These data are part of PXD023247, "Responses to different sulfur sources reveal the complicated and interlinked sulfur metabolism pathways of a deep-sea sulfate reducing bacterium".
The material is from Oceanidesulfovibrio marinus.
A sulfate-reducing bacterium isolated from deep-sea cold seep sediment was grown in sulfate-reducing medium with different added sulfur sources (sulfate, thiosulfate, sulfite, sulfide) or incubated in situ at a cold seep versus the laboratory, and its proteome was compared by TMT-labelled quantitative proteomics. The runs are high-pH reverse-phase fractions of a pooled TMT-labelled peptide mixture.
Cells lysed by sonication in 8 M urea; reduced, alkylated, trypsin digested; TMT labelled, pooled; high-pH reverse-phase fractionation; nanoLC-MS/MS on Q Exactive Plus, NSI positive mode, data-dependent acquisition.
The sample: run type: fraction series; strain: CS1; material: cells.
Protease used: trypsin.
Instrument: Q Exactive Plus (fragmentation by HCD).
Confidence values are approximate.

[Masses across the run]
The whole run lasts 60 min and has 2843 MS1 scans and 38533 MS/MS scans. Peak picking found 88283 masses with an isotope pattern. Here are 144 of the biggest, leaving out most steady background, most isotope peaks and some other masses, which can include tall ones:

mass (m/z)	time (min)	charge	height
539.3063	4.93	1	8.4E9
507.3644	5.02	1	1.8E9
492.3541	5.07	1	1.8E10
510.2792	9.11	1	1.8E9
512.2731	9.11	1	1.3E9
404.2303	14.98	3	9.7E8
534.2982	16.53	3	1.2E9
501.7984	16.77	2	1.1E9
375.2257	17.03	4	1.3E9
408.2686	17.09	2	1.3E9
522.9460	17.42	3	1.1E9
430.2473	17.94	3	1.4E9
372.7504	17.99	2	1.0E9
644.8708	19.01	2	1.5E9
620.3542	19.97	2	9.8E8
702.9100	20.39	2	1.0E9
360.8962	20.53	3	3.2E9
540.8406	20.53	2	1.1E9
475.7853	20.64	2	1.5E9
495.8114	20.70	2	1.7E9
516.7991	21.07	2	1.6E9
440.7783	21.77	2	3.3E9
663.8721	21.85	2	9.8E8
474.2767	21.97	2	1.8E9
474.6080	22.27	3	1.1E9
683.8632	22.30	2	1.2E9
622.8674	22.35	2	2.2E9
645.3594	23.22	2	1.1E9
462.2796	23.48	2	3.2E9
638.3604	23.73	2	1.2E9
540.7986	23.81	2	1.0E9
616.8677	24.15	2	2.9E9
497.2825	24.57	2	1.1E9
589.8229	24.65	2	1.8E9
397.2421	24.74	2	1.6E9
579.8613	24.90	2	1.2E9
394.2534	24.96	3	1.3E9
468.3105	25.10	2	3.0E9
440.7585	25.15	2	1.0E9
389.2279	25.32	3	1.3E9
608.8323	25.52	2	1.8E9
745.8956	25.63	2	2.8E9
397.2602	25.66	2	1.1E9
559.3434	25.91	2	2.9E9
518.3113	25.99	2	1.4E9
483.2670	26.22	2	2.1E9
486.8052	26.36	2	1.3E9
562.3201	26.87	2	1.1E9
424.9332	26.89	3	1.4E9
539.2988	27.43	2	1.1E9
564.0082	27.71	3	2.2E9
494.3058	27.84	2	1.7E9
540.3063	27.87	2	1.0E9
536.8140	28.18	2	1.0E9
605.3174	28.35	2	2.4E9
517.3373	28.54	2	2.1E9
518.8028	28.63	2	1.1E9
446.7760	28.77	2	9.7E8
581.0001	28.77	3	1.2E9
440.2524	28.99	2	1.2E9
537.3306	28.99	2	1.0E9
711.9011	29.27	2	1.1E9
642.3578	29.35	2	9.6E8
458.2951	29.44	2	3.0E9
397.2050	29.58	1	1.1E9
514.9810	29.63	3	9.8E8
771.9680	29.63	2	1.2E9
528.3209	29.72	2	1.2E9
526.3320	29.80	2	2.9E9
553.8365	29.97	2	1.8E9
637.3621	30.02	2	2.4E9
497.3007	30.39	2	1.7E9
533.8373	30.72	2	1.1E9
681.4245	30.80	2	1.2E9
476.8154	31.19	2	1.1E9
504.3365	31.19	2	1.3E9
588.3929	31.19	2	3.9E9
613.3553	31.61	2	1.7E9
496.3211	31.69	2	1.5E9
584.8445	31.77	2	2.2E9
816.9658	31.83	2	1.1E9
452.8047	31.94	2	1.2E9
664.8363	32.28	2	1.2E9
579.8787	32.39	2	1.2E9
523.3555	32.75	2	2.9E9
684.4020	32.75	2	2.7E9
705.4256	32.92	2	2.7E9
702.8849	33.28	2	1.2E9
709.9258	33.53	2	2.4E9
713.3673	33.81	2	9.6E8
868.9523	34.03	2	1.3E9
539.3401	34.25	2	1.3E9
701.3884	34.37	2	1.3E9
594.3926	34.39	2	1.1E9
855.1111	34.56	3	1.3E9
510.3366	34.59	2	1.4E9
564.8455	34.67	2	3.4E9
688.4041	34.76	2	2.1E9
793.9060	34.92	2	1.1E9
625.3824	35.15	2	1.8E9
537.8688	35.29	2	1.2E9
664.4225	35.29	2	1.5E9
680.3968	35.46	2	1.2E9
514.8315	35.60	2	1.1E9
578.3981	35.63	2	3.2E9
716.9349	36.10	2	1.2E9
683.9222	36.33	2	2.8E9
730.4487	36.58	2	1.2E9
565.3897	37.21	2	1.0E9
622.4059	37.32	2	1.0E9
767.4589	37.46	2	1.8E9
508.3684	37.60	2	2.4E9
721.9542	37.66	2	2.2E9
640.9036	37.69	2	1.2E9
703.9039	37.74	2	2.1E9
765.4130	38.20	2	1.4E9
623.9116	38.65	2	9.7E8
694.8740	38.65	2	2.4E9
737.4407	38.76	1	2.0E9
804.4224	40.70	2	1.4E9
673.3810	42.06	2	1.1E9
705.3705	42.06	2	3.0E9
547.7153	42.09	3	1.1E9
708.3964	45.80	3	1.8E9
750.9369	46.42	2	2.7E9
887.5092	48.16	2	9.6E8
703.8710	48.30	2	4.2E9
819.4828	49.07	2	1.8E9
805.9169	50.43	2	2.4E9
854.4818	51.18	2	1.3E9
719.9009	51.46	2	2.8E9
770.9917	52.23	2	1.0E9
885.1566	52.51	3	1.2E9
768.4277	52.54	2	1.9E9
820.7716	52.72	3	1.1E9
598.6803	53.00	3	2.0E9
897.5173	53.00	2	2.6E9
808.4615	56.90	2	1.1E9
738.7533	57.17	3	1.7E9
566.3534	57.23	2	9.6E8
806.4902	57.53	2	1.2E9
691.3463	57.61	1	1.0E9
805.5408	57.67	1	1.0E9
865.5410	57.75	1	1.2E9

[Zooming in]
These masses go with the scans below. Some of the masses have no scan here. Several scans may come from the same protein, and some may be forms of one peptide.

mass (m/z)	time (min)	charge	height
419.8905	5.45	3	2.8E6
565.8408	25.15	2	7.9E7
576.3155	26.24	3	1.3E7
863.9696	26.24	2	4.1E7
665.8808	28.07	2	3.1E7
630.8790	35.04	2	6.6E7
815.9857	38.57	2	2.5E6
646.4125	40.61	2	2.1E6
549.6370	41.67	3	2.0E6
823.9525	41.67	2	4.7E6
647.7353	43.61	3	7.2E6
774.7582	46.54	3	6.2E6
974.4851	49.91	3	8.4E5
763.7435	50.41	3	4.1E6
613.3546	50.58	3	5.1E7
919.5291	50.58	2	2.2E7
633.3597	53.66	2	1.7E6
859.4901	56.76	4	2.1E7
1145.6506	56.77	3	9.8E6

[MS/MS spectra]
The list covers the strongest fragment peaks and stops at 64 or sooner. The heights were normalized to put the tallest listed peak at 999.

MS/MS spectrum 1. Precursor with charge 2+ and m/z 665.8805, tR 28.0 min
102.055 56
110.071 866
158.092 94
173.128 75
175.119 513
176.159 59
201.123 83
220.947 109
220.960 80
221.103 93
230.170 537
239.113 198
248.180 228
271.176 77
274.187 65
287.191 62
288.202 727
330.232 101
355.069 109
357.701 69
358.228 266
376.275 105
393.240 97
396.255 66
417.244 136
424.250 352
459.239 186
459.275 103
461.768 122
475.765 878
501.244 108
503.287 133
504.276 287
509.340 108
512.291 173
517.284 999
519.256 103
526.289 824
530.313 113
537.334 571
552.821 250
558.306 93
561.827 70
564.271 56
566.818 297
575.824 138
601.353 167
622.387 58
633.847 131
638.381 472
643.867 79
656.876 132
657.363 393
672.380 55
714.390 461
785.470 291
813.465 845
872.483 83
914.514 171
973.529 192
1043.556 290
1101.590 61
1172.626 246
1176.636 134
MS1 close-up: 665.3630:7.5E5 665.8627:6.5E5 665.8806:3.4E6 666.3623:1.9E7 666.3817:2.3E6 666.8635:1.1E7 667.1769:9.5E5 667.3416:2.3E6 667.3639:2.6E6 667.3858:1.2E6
Top hit: [TMT6plex]-QTAALAEELR
Posterior probability: 0.99
Runners-up: -
Protein: Carbamoyl phosphate synthase large chain (carB, A0ABX6NID7)
Peak annotations: 175.119 [y1]; 288.202 [y2]; 417.244 [y3]; 872.483 [y8]; 973.529 [y9]; 358.228 [b1]; 459.275 [b2]; 530.313 [b3]; 601.353 [b4]; 785.470 [b6]; 914.514 [b7]; 1043.556 [b8]; 158.092 [y1-NH3]; 271.176 [y2-NH3]; 330.232 [a1]; 656.876 [p-H2O²⁺]; 657.363 [p-NH3²⁺]; 102.055 [immonium E]; 230.170 [cleaved tag]

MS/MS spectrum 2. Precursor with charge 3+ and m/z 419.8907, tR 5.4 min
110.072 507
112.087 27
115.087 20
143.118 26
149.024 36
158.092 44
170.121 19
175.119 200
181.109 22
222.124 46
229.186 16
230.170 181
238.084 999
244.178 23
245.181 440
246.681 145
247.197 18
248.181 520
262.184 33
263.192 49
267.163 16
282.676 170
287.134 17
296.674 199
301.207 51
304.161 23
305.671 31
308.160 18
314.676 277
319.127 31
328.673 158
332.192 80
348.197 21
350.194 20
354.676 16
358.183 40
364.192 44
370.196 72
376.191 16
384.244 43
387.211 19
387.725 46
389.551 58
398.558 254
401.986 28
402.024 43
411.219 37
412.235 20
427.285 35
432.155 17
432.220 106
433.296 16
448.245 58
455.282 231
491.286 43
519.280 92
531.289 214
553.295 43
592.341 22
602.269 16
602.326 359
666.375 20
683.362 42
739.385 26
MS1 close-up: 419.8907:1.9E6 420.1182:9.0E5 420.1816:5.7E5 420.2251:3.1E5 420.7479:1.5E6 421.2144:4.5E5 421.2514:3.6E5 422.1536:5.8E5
Top hit: [TMT6plex]-AM[Oxidation]AHAVQER
Posterior probability: 0.99
Runners-up: -
Protein: Carbamoyl phosphate synthase large chain (carB, A0ABX6NID7)
Peak annotations: 175.119 [y1]; 304.161 [y2]; 432.220 [y3]; 531.289 [y4]; 602.326 [y5]; 739.385 [y6]; 370.196 [y6²⁺]; 301.207 [b1]; 448.245 [b2]; 519.280 [b3]; 328.673 [b4²⁺]; 364.192 [b5²⁺]; 158.092 [y1-NH3]; 287.134 [y2-NH3]; 384.244 [b2-CH4SO]; 455.282 [b3-CH4SO]; 592.341 [b4-CH4SO]; 491.286 [a3]; 398.558 [p-CH4SO³⁺]; 110.072 [immonium H]; 112.087 [immonium R-NH3]; 230.170 [cleaved tag]

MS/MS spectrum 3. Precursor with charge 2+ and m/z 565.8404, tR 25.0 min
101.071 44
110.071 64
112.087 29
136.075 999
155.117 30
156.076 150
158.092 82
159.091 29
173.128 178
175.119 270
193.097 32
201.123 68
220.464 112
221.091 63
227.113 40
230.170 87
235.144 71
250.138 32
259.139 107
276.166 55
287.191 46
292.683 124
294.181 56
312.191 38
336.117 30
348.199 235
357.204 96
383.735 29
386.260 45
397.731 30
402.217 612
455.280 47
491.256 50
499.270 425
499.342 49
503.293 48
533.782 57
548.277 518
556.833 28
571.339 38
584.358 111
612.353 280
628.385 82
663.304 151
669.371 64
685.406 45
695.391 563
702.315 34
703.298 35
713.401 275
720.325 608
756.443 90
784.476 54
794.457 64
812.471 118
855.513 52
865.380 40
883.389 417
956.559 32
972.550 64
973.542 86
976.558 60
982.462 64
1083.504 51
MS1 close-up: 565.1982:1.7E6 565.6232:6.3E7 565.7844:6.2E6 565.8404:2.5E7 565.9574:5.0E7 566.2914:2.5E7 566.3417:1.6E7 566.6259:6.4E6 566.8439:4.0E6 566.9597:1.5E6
Top hit: [TMT6plex]-GVLEQVTR
Posterior probability: 0.90
Runners-up: -
Protein: LemA family protein (DQK91_17730, A0A6P1ZCA9)
Peak annotations: 175.119 [y1]; 276.166 [y2]; 503.293 [y4]; 287.191 [b1]; 386.260 [b2]; 499.342 [b3]; 628.385 [b4]; 756.443 [b5]; 855.513 [b6]; 956.559 [b7]; 158.092 [y1-NH3]; 259.139 [y2-NH3]; 556.833 [p-H2O²⁺]; 101.071 [immonium Q]; 112.087 [immonium R-NH3]; 230.170 [cleaved tag]

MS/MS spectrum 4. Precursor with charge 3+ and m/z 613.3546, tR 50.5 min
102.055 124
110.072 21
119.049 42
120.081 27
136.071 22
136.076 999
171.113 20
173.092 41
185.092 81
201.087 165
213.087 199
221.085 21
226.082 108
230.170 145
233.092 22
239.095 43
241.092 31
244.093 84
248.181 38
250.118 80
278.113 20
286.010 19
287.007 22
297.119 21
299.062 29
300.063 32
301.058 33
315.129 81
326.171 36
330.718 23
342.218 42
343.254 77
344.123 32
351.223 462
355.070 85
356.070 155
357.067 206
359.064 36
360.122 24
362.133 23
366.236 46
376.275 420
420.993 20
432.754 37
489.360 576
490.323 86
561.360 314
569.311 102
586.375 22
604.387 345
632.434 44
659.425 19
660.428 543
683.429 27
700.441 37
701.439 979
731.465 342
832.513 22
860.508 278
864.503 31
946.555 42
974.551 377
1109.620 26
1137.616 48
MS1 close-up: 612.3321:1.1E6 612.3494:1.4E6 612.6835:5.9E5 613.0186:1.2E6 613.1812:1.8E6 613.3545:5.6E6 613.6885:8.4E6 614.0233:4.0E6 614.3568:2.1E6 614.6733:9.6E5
Top hit: [TMT6plex]-LFAVAENYPDLK[TMT6plex]
Posterior probability: 0.99
Runners-up: -
Protein: LemA family protein (DQK91_17730, A0A6P1ZCA9)
Peak annotations: 376.275 [y1]; 489.360 [y2]; 604.387 [y3]; 701.439 [y4]; 351.223 [y4²⁺]; 864.503 [y5]; 432.754 [y5²⁺]; 343.254 [b1]; 490.323 [b2]; 561.360 [b3]; 660.428 [b4]; 731.465 [b5]; 860.508 [b6]; 974.551 [b7]; 1137.616 [b8]; 586.375 [y3-H2O]; 683.429 [y4-H2O]; 342.218 [y4-H2O²⁺]; 632.434 [a4]; 832.513 [a6]; 946.555 [a7]; 1109.620 [a8]; 171.113 [AV internal]; 173.092 [AE-CO internal]; 185.092 [PD-CO internal]; 201.087 [AE internal]; 213.087 [PD internal]; 226.082 [EN-H2O internal]; 244.093 [EN internal]; 250.118 [NY-CO internal]; 278.113 [NY internal]; 297.119 [AEN-H2O internal]; 315.129 [AEN internal]; 326.171 [PDL internal]; 102.055 [immonium E]; 120.081 [immonium F]; 136.076 [immonium Y]; 230.170 [cleaved tag]

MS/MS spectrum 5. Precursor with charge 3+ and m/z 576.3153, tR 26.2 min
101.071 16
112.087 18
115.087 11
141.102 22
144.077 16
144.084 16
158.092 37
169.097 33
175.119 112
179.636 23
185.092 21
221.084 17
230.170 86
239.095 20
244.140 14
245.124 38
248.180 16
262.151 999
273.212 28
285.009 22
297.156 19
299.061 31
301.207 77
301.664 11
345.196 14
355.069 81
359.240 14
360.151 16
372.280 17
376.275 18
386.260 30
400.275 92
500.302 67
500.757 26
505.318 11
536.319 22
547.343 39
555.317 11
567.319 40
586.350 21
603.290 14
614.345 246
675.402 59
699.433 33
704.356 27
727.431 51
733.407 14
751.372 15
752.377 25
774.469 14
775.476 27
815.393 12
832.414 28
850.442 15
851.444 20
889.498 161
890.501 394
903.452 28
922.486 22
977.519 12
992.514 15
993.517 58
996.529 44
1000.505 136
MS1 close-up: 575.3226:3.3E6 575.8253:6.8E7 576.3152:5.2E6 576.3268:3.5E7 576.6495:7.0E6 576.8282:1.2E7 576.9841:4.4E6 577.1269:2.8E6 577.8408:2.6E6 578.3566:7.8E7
Top hit: [TMT6plex]-GVNNLPAQESEALR
Posterior probability: 0.99
Runners-up: -
Protein: HPt domain-containing protein (DQK91_20160, A0A6P1ZBW0)
Peak annotations: 175.119 [y1]; 359.240 [y3]; 704.356 [y6]; 832.414 [y7]; 903.452 [y8]; 1000.505 [y9]; 500.757 [y9²⁺]; 386.260 [b2]; 500.302 [b3]; 614.345 [b4]; 727.431 [b5]; 158.092 [y1-NH3]; 815.393 [y7-NH3]; 586.350 [a4]; 699.433 [a5]; 297.156 [PAQ internal]; 101.071 [immonium Q]; 112.087 [immonium R-NH3]; 230.170 [cleaved tag]

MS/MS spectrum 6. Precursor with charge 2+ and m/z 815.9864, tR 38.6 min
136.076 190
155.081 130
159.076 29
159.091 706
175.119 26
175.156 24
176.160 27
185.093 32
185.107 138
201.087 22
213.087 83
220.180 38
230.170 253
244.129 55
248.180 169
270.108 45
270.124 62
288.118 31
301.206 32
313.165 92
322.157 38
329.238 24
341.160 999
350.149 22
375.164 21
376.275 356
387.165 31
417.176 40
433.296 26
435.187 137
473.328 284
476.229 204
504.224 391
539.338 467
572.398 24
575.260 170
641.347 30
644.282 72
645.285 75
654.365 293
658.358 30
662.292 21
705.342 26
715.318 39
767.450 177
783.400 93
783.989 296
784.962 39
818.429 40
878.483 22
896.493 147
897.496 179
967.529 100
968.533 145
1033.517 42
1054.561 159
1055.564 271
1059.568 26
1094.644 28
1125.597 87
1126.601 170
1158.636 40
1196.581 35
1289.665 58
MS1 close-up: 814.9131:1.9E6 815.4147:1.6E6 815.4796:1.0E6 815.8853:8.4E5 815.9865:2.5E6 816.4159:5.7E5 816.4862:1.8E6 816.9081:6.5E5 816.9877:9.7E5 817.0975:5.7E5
Top hit: [TMT6plex]-AAM[Oxidation]ADIGLAVPK[TMT6plex]
Posterior probability: 0.90
Runners-up: -
Protein: Carbamoyl phosphate synthase large chain (carB, A0ABX6NID7)
Peak annotations: 376.275 [y1]; 473.328 [y2]; 572.398 [y3]; 301.206 [b1]; 705.342 [b5]; 818.429 [b6]; 1059.568 [b9]; 1158.636 [b10]; 641.347 [b5-CH4SO]; 1094.644 [b10-CH4SO]; 230.170 [cleaved tag]

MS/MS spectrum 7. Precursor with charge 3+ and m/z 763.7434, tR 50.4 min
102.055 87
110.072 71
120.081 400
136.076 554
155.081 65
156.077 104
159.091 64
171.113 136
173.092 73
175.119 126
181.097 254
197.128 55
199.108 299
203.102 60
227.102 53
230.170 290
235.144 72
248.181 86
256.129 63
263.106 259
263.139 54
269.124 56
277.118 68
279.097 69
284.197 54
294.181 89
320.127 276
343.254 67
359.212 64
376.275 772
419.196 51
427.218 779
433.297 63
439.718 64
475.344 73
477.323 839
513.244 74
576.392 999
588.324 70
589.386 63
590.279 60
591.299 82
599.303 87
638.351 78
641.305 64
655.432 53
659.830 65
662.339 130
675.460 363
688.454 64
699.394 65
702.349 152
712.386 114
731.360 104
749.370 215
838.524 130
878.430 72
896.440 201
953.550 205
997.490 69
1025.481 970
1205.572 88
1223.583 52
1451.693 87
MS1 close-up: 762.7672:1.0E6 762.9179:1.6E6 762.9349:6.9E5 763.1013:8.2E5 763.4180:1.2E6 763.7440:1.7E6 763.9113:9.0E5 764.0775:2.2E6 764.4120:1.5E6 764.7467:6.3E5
Top hit: [TMT6plex]-ETMASFEPTIDYVVTK[TMT6plex]
Posterior probability: 0.99
Runners-up: -
Protein: Carbamoyl phosphate synthase large chain (carB, A0ABX6NID7)
Peak annotations: 376.275 [y1]; 477.323 [y2]; 576.392 [y3]; 675.460 [y4]; 838.524 [y5]; 953.550 [y6]; 359.212 [b1]; 591.299 [b3]; 662.339 [b4]; 749.370 [b5]; 896.440 [b6]; 1025.481 [b7]; 1223.583 [b9]; 1451.693 [b11]; 731.360 [b5-H2O]; 878.430 [b6-H2O]; 1205.572 [b9-H2O]; 997.490 [a7]; 171.113 [PT-CO internal]; 181.097 [PT-H2O internal]; 199.108 [PT internal]; 227.102 [EP internal]; 235.144 [YV-CO internal]; 263.139 [YV internal]; 277.118 [FE internal]; 279.097 [DY internal]; 427.218 [PTID internal]; 590.279 [PTIDY internal]; 102.055 [immonium E]; 120.081 [immonium F]; 136.076 [immonium Y]; 230.170 [cleaved tag]

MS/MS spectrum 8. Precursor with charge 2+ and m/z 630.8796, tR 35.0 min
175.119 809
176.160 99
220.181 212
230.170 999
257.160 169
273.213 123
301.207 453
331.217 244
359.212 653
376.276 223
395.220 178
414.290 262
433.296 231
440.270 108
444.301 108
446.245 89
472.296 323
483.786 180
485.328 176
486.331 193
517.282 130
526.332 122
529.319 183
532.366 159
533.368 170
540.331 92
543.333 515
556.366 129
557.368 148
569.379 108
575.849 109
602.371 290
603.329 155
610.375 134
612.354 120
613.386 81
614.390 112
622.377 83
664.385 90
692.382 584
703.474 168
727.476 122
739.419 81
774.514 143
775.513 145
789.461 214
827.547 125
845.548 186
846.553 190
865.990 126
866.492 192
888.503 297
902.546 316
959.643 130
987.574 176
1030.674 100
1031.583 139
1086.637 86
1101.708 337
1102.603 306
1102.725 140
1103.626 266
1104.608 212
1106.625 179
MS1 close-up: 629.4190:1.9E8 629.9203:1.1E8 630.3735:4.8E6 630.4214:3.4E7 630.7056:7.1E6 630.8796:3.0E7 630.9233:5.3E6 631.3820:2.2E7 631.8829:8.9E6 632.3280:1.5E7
Top hit: [TMT6plex]-EIGYPVVVR
Posterior probability: 0.99
Runners-up: -
Protein: Carbamoyl phosphate synthase large chain (carB, A0ABX6NID7)
Peak annotations: 175.119 [y1]; 569.379 [y5]; 789.461 [y7]; 902.546 [y8]; 359.212 [b1]; 472.296 [b2]; 529.319 [b3]; 692.382 [b4]; 888.503 [b6]; 987.574 [b7]; 1086.637 [b8]; 257.160 [y2-NH3]; 331.217 [a1]; 444.301 [a2]; 664.385 [a4]; 230.170 [cleaved tag]

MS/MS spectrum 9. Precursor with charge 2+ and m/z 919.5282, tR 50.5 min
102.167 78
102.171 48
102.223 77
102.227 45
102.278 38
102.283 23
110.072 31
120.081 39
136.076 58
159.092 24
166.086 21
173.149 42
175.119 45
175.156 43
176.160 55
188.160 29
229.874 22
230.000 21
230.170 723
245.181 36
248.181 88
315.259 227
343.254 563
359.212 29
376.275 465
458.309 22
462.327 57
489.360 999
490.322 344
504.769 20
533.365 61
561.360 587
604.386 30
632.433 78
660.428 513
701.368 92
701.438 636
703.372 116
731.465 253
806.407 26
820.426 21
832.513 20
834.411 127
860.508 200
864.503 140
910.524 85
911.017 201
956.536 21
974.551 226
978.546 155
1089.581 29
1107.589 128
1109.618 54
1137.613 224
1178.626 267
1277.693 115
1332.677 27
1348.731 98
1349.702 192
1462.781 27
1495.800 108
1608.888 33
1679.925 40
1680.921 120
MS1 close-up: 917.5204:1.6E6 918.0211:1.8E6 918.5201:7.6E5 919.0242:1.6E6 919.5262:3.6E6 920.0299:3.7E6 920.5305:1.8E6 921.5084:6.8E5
Same neutral mass as scan 4, at another charge and at about the same time. Recurring here: that scan's b6, b7, b8, y1, y2, y3, y4 and y5.
Top hit: [TMT6plex]-LFAVAENYPDLK[TMT6plex]
Posterior probability: 0.99
Runners-up: -
Protein: LemA family protein (DQK91_17730, A0A6P1ZCA9)
Peak annotations: 376.275 [y1]; 489.360 [y2]; 604.386 [y3]; 701.438 [y4]; 864.503 [y5]; 978.546 [y6]; 1107.589 [y7]; 1178.626 [y8]; 1277.693 [y9]; 1348.731 [y10]; 1495.800 [y11]; 343.254 [b1]; 490.322 [b2]; 561.360 [b3]; 660.428 [b4]; 731.465 [b5]; 860.508 [b6]; 974.551 [b7]; 1137.613 [b8]; 1349.702 [b10]; 1462.781 [b11]; 1089.581 [y7-H2O]; 956.536 [b7-H2O]; 1332.677 [b10-NH3]; 315.259 [a1]; 462.327 [a2]; 533.365 [a3]; 632.433 [a4]; 832.513 [a6]; 1109.618 [a8]; 910.524 [p-H2O²⁺]; 911.017 [p-NH3²⁺]; 120.081 [immonium F]; 136.076 [immonium Y]; 230.170 [cleaved tag]

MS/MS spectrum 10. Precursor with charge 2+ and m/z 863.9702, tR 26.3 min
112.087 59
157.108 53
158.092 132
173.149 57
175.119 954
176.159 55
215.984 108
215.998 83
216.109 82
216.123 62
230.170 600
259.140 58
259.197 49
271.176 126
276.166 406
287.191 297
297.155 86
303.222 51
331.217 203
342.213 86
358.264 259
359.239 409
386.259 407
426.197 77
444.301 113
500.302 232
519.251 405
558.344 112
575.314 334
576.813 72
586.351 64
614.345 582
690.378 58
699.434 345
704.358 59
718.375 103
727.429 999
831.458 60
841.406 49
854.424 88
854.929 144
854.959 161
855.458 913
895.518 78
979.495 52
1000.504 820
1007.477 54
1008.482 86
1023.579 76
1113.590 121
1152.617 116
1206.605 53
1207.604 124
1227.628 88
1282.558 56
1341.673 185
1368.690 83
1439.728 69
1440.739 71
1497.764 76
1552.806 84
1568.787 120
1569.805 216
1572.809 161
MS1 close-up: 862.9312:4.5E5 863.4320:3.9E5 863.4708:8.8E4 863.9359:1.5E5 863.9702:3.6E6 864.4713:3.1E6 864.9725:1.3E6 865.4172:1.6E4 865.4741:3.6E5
Same neutral mass as scan 5, in a different charge state and at about the same time. Shared peaks include that scan's b2, b3, b4, b5, y1, y3, y6 and y9.
Top hit: [TMT6plex]-GVNNLPAQESEALR
Posterior probability: 0.99
Runners-up: -
Protein: HPt domain-containing protein (DQK91_20160, A0A6P1ZBW0)
Peak annotations: 175.119 [y1]; 359.239 [y3]; 575.314 [y5]; 704.358 [y6]; 1000.504 [y9]; 1113.590 [y10]; 1227.628 [y11]; 1341.673 [y12]; 1440.739 [y13]; 287.191 [b1]; 386.259 [b2]; 500.302 [b3]; 614.345 [b4]; 727.429 [b5]; 895.518 [b7]; 1023.579 [b8]; 1152.617 [b9]; 1368.690 [b11]; 1439.728 [b12]; 1552.806 [b13]; 157.108 [y1-H2O]; 158.092 [y1-NH3]; 271.176 [y2-NH3]; 342.213 [y3-NH3]; 259.197 [a1]; 358.264 [a2]; 586.351 [a4]; 699.434 [a5]; 854.959 [p-H2O²⁺]; 855.458 [p-NH3²⁺]; 297.155 [PAQ internal]; 426.197 [PAQE internal]; 112.087 [immonium R-NH3]; 230.170 [cleaved tag]
Probably co-isolated: [TMT6plex]-TLNC[Carbamidomethyl]PYIDNETR (2+, m/z 862.93): 276.166 [y2]; 444.301 [b2]; 519.251 [y4]; 558.344 [b3]; 718.375 [b4]; 1007.477 [y8]; 1206.605 [b8]

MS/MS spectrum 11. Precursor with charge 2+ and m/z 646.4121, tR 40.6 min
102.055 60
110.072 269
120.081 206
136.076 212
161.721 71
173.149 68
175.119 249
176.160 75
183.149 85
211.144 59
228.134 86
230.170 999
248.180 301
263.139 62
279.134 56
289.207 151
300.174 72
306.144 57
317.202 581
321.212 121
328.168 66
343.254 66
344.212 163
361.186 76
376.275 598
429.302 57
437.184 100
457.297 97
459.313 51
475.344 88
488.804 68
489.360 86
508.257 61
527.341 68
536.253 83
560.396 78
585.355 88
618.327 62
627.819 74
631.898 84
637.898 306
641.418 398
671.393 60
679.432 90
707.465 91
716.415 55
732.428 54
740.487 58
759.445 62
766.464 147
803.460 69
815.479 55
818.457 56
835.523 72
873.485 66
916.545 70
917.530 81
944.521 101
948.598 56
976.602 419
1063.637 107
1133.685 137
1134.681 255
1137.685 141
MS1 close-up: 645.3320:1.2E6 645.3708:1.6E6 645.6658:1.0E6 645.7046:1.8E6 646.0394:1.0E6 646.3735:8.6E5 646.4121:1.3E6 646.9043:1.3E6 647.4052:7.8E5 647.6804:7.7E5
Top hit: [TMT6plex]-NIQFAIK[TMT6plex]
Posterior probability: 0.99
Runners-up: -
Protein: Carbamoyl phosphate synthase large chain (carB, A0ABX6NID7)
Peak annotations: 376.275 [y1]; 489.360 [y2]; 560.396 [y3]; 707.465 [y4]; 835.523 [y5]; 948.598 [y6]; 344.212 [b1]; 457.297 [b2]; 585.355 [b3]; 732.428 [b4]; 803.460 [b5]; 916.545 [b6]; 429.302 [a2]; 637.898 [p-NH3²⁺]; 120.081 [immonium F]; 230.170 [cleaved tag]

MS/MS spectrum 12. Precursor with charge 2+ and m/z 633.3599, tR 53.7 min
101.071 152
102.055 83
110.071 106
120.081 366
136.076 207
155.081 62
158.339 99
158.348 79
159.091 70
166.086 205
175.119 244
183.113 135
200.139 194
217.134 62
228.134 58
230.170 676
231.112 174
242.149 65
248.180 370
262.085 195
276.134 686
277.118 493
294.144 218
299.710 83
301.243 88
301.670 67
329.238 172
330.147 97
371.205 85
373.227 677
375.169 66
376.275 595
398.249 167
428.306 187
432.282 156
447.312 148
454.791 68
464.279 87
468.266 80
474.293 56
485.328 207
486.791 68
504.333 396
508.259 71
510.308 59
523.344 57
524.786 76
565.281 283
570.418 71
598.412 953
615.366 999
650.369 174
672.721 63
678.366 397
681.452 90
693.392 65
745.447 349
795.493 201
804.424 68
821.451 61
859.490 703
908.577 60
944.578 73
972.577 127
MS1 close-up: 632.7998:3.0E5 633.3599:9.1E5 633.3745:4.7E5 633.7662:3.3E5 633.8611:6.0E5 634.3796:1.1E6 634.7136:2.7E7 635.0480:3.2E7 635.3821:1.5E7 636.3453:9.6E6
Top hit: [TMT6plex]-VVGLM[Oxidation]NIQF
Posterior probability: 0.99
Runners-up: -
Protein: Carbamoyl phosphate synthase large chain (carB, A0ABX6NID7)
Peak annotations: 166.086 [y1]; 294.144 [y2]; 329.238 [b1]; 428.306 [b2]; 485.328 [b3]; 598.412 [b4]; 745.447 [b5]; 859.490 [b6]; 972.577 [b7]; 276.134 [y2-H2O]; 277.118 [y2-NH3]; 681.452 [b5-CH4SO]; 795.493 [b6-CH4SO]; 908.577 [b7-CH4SO]; 301.243 [a1]; 570.418 [a4]; 944.578 [a7]; 375.169 [LM[Oxidation]N internal]; 101.071 [immonium Q]; 120.081 [immonium F]; 230.170 [cleaved tag]

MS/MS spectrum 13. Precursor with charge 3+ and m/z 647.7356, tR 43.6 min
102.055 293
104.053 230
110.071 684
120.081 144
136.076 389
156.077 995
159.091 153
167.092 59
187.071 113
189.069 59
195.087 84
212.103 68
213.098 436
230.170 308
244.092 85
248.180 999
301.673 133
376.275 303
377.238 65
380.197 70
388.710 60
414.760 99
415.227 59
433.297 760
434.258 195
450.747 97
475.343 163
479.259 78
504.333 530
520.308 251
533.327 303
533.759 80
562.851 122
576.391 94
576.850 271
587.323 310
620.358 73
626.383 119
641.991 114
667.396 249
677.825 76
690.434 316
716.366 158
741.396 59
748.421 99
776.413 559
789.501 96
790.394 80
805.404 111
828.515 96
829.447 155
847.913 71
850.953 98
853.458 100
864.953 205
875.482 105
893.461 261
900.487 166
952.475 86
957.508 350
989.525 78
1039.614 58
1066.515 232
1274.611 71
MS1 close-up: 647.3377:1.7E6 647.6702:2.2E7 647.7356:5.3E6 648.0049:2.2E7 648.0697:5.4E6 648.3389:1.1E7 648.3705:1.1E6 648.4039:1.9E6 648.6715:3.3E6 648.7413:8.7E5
Top hit: [TMT6plex]-RTDLIPNLVNTVK[TMT6plex]
Posterior probability: 0.90
Runners-up: -
Protein: LemA family protein (DQK91_17730, A0A6P1ZCA9)
Peak annotations: 376.275 [y1]; 475.343 [y2]; 576.391 [y3]; 690.434 [y4]; 789.501 [y5]; 301.673 [b3²⁺]; 828.515 [b5]; 414.760 [b5²⁺]; 1039.614 [b7]; 520.308 [b7²⁺]; 576.850 [b8²⁺]; 626.383 [b9²⁺]; 230.170 [cleaved tag]

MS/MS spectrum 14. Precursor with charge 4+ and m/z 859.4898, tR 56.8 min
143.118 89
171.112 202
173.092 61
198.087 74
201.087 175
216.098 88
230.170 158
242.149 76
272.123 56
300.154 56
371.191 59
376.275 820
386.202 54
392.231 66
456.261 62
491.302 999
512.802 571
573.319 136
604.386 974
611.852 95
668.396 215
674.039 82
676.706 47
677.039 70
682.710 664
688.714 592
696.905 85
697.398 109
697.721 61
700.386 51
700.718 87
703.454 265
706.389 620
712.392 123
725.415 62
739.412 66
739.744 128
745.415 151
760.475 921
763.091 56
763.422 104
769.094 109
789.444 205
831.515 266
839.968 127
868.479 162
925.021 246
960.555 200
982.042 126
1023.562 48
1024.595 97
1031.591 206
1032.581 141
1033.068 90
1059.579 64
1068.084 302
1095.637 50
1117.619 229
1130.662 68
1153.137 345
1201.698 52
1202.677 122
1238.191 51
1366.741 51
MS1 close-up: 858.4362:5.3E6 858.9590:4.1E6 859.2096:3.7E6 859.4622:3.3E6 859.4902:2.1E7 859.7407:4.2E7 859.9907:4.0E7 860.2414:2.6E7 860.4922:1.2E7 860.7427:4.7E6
Top hit: [TMT6plex]-ERPDALLPTLGGQTGLNTAVAVAEAGVLDK[TMT6plex]
Posterior probability: 0.99
Runners-up: -
Protein: Carbamoyl phosphate synthase large chain (carB, A0ABX6NID7)
Peak annotations: 376.275 [y1]; 491.302 [y2]; 604.386 [y3]; 703.454 [y4]; 760.475 [y5]; 831.515 [y6]; 960.555 [y7]; 1031.591 [y8]; 1130.662 [y9]; 1201.698 [y10]; 456.261 [b6²⁺]; 1024.595 [b7]; 512.802 [b7²⁺]; 611.852 [b9²⁺]; 668.396 [b10²⁺]; 696.905 [b11²⁺]; 725.415 [b12²⁺]; 789.444 [b13²⁺]; 839.968 [b14²⁺]; 868.479 [b15²⁺]; 925.021 [b16²⁺]; 982.042 [b17²⁺]; 1068.084 [b19²⁺]; 1117.619 [b20²⁺]; 1153.137 [b21²⁺]; 1202.677 [b22²⁺]; 1238.191 [b23²⁺]; 1366.741 [b26²⁺]; 1023.562 [b18-H2O²⁺]; 1059.579 [b19-NH3²⁺]; 143.118 [LG-CO internal]; 171.112 [LG internal]; 173.092 [TA internal]; 198.087 [NT-H2O internal]; 201.087 [AE internal]; 216.098 [NT internal]; 242.149 [AVA internal]; 272.123 [AEA internal]; 300.154 [DAL internal]; 371.191 [AVAE internal]; 386.202 [TGLN internal]; 230.170 [cleaved tag]

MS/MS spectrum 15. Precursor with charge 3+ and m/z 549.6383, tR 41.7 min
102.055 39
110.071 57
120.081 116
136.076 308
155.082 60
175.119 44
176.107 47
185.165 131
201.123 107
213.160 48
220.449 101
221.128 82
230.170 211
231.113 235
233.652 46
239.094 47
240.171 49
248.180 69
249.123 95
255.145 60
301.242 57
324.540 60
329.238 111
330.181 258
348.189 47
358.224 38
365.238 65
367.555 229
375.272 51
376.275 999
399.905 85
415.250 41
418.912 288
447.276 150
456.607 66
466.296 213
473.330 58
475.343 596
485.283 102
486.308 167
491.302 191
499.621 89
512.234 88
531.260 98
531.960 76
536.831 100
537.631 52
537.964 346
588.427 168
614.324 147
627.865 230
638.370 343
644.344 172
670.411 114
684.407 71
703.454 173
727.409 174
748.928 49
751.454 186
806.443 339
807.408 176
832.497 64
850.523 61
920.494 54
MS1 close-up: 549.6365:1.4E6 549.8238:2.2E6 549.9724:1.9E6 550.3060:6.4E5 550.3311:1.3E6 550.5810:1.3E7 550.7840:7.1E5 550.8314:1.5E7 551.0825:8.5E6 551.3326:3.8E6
Top hit: [TMT6plex]-DGEIYIIEVNPR
Posterior probability: 0.90
Runners-up: -
Protein: Carbamoyl phosphate synthase large chain (carB, A0ABX6NID7)
Peak annotations: 175.119 [y1]; 485.283 [y4]; 614.324 [y5]; 727.409 [y6]; 531.260 [b3]; 644.344 [b4]; 807.408 [b5]; 920.494 [b6]; 255.145 [y2-NH3]; 102.055 [immonium E]; 136.076 [immonium Y]; 230.170 [cleaved tag]

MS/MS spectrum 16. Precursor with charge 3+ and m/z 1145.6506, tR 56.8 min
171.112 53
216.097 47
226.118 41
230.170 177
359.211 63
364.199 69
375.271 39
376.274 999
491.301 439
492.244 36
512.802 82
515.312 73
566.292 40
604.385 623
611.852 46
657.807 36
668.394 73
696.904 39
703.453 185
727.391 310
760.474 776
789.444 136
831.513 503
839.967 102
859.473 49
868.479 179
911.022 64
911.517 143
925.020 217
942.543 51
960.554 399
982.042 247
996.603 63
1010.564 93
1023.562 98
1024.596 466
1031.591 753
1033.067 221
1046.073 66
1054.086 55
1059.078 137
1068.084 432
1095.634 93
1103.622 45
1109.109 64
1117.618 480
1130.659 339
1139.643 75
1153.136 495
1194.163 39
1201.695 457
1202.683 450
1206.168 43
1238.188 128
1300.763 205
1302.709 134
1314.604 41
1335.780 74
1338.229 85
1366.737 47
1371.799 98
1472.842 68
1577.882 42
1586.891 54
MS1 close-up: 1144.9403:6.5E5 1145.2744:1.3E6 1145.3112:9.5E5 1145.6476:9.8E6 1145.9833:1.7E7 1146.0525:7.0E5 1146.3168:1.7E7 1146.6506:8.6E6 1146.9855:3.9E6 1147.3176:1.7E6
The same neutral mass as scan 14, in a different charge state and at about the same time. The peaks in common include scan 14's y3, y4, y5, y6, y7, y8, y9 and y10.
Top hit: [TMT6plex]-ERPDALLPTLGGQTGLNTAVAVAEAGVLDK[TMT6plex]
Posterior probability: 0.99
Runners-up: -
Protein: Carbamoyl phosphate synthase large chain (carB, A0ABX6NID7)
Peak annotations: 376.274 [y1]; 491.301 [y2]; 604.385 [y3]; 703.453 [y4]; 760.474 [y5]; 831.513 [y6]; 960.554 [y7]; 1031.591 [y8]; 1130.659 [y9]; 1201.695 [y10]; 1300.763 [y11]; 1371.799 [y12]; 1472.842 [y13]; 1586.891 [y14]; 1206.168 [y23²⁺]; 359.211 [b1]; 515.312 [b2]; 727.391 [b4]; 364.199 [b4²⁺]; 911.517 [b6]; 1024.596 [b7]; 512.802 [b7²⁺]; 611.852 [b9²⁺]; 1335.780 [b10]; 668.394 [b10²⁺]; 696.904 [b11²⁺]; 1577.882 [b13]; 789.444 [b13²⁺]; 839.967 [b14²⁺]; 868.479 [b15²⁺]; 925.020 [b16²⁺]; 982.042 [b17²⁺]; 1068.084 [b19²⁺]; 1117.618 [b20²⁺]; 1153.136 [b21²⁺]; 1238.188 [b23²⁺]; 1302.709 [b24²⁺]; 1338.229 [b25²⁺]; 1366.737 [b26²⁺]; 942.543 [y7-H2O]; 859.473 [b15-H2O²⁺]; 1023.562 [b18-H2O²⁺]; 1059.078 [b19-H2O²⁺]; 1109.109 [b20-NH3²⁺]; 1194.163 [b22-NH3²⁺]; 996.603 [a7]; 1139.643 [p-H2O³⁺]; 171.112 [LG internal]; 216.097 [NT internal]; 230.170 [cleaved tag]

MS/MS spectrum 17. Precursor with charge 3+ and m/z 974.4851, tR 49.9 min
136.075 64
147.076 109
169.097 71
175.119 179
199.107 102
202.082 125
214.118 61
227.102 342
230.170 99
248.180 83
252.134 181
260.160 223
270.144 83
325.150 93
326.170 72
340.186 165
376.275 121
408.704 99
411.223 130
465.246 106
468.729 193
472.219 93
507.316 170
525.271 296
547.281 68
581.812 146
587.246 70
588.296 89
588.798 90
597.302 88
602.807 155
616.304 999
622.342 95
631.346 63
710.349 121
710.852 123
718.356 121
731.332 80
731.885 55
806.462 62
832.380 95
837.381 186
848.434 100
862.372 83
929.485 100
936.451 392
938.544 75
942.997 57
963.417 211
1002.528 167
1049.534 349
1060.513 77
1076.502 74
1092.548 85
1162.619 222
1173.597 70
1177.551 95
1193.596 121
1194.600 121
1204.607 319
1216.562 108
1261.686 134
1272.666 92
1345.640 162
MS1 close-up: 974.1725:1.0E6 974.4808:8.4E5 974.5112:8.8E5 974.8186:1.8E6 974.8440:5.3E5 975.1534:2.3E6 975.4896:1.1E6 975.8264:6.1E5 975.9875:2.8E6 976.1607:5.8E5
Top hit: [TMT6plex]-EEGYEVILVNSNPATIMTDPGTADR
Posterior probability: 0.99
Runners-up: -
Protein: Carbamoyl phosphate synthase large chain (carB, A0ABX6NID7)
Peak annotations: 175.119 [y1]; 616.304 [y6]; 731.332 [y7]; 832.380 [y8]; 963.417 [y9]; 1076.502 [y10]; 1177.551 [y11]; 1345.640 [y13]; 837.381 [b5]; 936.451 [b6]; 1049.534 [b7]; 1162.619 [b8]; 1261.686 [b9]; 252.134 [PAT-H2O internal]; 270.144 [PAT internal]; 136.075 [immonium Y]; 230.170 [cleaved tag]

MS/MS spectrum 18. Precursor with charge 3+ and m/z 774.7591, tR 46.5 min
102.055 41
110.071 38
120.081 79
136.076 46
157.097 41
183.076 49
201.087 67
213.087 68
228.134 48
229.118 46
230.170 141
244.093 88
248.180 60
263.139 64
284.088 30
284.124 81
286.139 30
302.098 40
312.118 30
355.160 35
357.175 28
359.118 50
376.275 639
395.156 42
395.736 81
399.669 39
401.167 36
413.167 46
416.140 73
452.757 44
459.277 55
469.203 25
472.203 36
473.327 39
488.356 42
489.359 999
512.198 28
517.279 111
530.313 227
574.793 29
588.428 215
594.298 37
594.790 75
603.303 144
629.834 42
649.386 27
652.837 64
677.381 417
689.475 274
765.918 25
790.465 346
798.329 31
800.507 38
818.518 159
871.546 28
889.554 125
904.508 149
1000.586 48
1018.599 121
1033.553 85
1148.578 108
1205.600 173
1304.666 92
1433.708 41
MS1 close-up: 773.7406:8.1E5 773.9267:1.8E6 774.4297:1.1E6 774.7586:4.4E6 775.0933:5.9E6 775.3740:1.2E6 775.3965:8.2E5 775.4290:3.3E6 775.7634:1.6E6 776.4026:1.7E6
Top hit: [TMT6plex]-GTAAFLNEN[Deamidated]GVEAETVLK[TMT6plex]
Posterior probability: 0.99
Runners-up: -
Protein: Carbamoyl phosphate synthase large chain (carB, A0ABX6NID7)
Peak annotations: 376.275 [y1]; 489.359 [y2]; 588.428 [y3]; 689.475 [y4]; 818.518 [y5]; 889.554 [y6]; 1018.599 [y7]; 459.277 [b3]; 530.313 [b4]; 677.381 [b5]; 790.465 [b6]; 904.508 [b7]; 1033.553 [b8]; 1148.578 [b9]; 1205.600 [b10]; 1304.666 [b11]; 1433.708 [b12]; 800.507 [y5-H2O]; 871.546 [y6-H2O]; 1000.586 [y7-H2O]; 649.386 [a5]; 157.097 [GV internal]; 183.076 [EA-H2O internal]; 201.087 [EA internal]; 228.134 [LN internal]; 229.118 [VE internal]; 244.093 [NE internal]; 284.088 [EN[Deamidated]G-H2O internal]; 286.139 [GVE internal]; 302.098 [EN[Deamidated]G internal]; 357.175 [LNE internal]; 359.118 [NEN[Deamidated] internal]; 401.167 [EN[Deamidated]GV internal]; 416.140 [NEN[Deamidated]G internal]; 472.203 [LNEN[Deamidated] internal]; 102.055 [immonium E]; 120.081 [immonium F]; 230.170 [cleaved tag]

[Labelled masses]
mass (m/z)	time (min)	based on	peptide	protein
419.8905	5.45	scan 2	[TMT6plex]-AM[Oxidation]AHAVQER	carB
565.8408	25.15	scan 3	[TMT6plex]-GVLEQVTR	LemA family protein (A0A6P1ZCA9)
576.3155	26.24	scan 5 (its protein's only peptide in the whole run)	[TMT6plex]-GVNNLPAQESEALR	HPt domain-containing protein (A0A6P1ZBW0) (rests on one peptide)
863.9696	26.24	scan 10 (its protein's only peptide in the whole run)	[TMT6plex]-GVNNLPAQESEALR	HPt domain-containing protein (A0A6P1ZBW0) (rests on one peptide)
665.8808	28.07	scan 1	[TMT6plex]-QTAALAEELR	carB
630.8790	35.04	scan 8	[TMT6plex]-EIGYPVVVR	carB
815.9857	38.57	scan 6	[TMT6plex]-AAM[Oxidation]ADIGLAVPK[TMT6plex]	carB
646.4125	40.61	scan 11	[TMT6plex]-NIQFAIK[TMT6plex]	carB
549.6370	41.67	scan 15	[TMT6plex]-DGEIYIIEVNPR	carB
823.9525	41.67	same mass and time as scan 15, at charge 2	[TMT6plex]-DGEIYIIEVNPR	carB
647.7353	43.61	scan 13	[TMT6plex]-RTDLIPNLVNTVK[TMT6plex]	LemA family protein (A0A6P1ZCA9)
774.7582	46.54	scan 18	[TMT6plex]-GTAAFLNEN[Deamidated]GVEAETVLK[TMT6plex]	carB
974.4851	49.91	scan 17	[TMT6plex]-EEGYEVILVNSNPATIMTDPGTADR	carB
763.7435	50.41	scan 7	[TMT6plex]-ETMASFEPTIDYVVTK[TMT6plex]	carB
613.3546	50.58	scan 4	[TMT6plex]-LFAVAENYPDLK[TMT6plex]	LemA family protein (A0A6P1ZCA9)
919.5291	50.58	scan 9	[TMT6plex]-LFAVAENYPDLK[TMT6plex]	LemA family protein (A0A6P1ZCA9)
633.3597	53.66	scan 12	[TMT6plex]-VVGLM[Oxidation]NIQF	carB
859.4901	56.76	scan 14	[TMT6plex]-ERPDALLPTLGGQTGLNTAVAVAEAGVLDK[TMT6plex]	carB
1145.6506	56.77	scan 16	[TMT6plex]-ERPDALLPTLGGQTGLNTAVAVAEAGVLDK[TMT6plex]	carB

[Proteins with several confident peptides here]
- Scans 1, 2, 6, 7, 8, 11, 12, 14, 15, 16, 17 and 18: 11 peptides of Carbamoyl phosphate synthase large chain (carB, A0ABX6NID7). These scans cover residues 39-63, 81-110, 134-145, 342-357, 720-728, 830-863, 995-1012 and 1068-1076 of its 1095 residues.
- Scans 3, 4, 9 and 13: 3 peptides of LemA family protein (DQK91_17730, A0A6P1ZCA9). These scans cover residues 43-55, 63-70 and 101-112 of its 184 residues.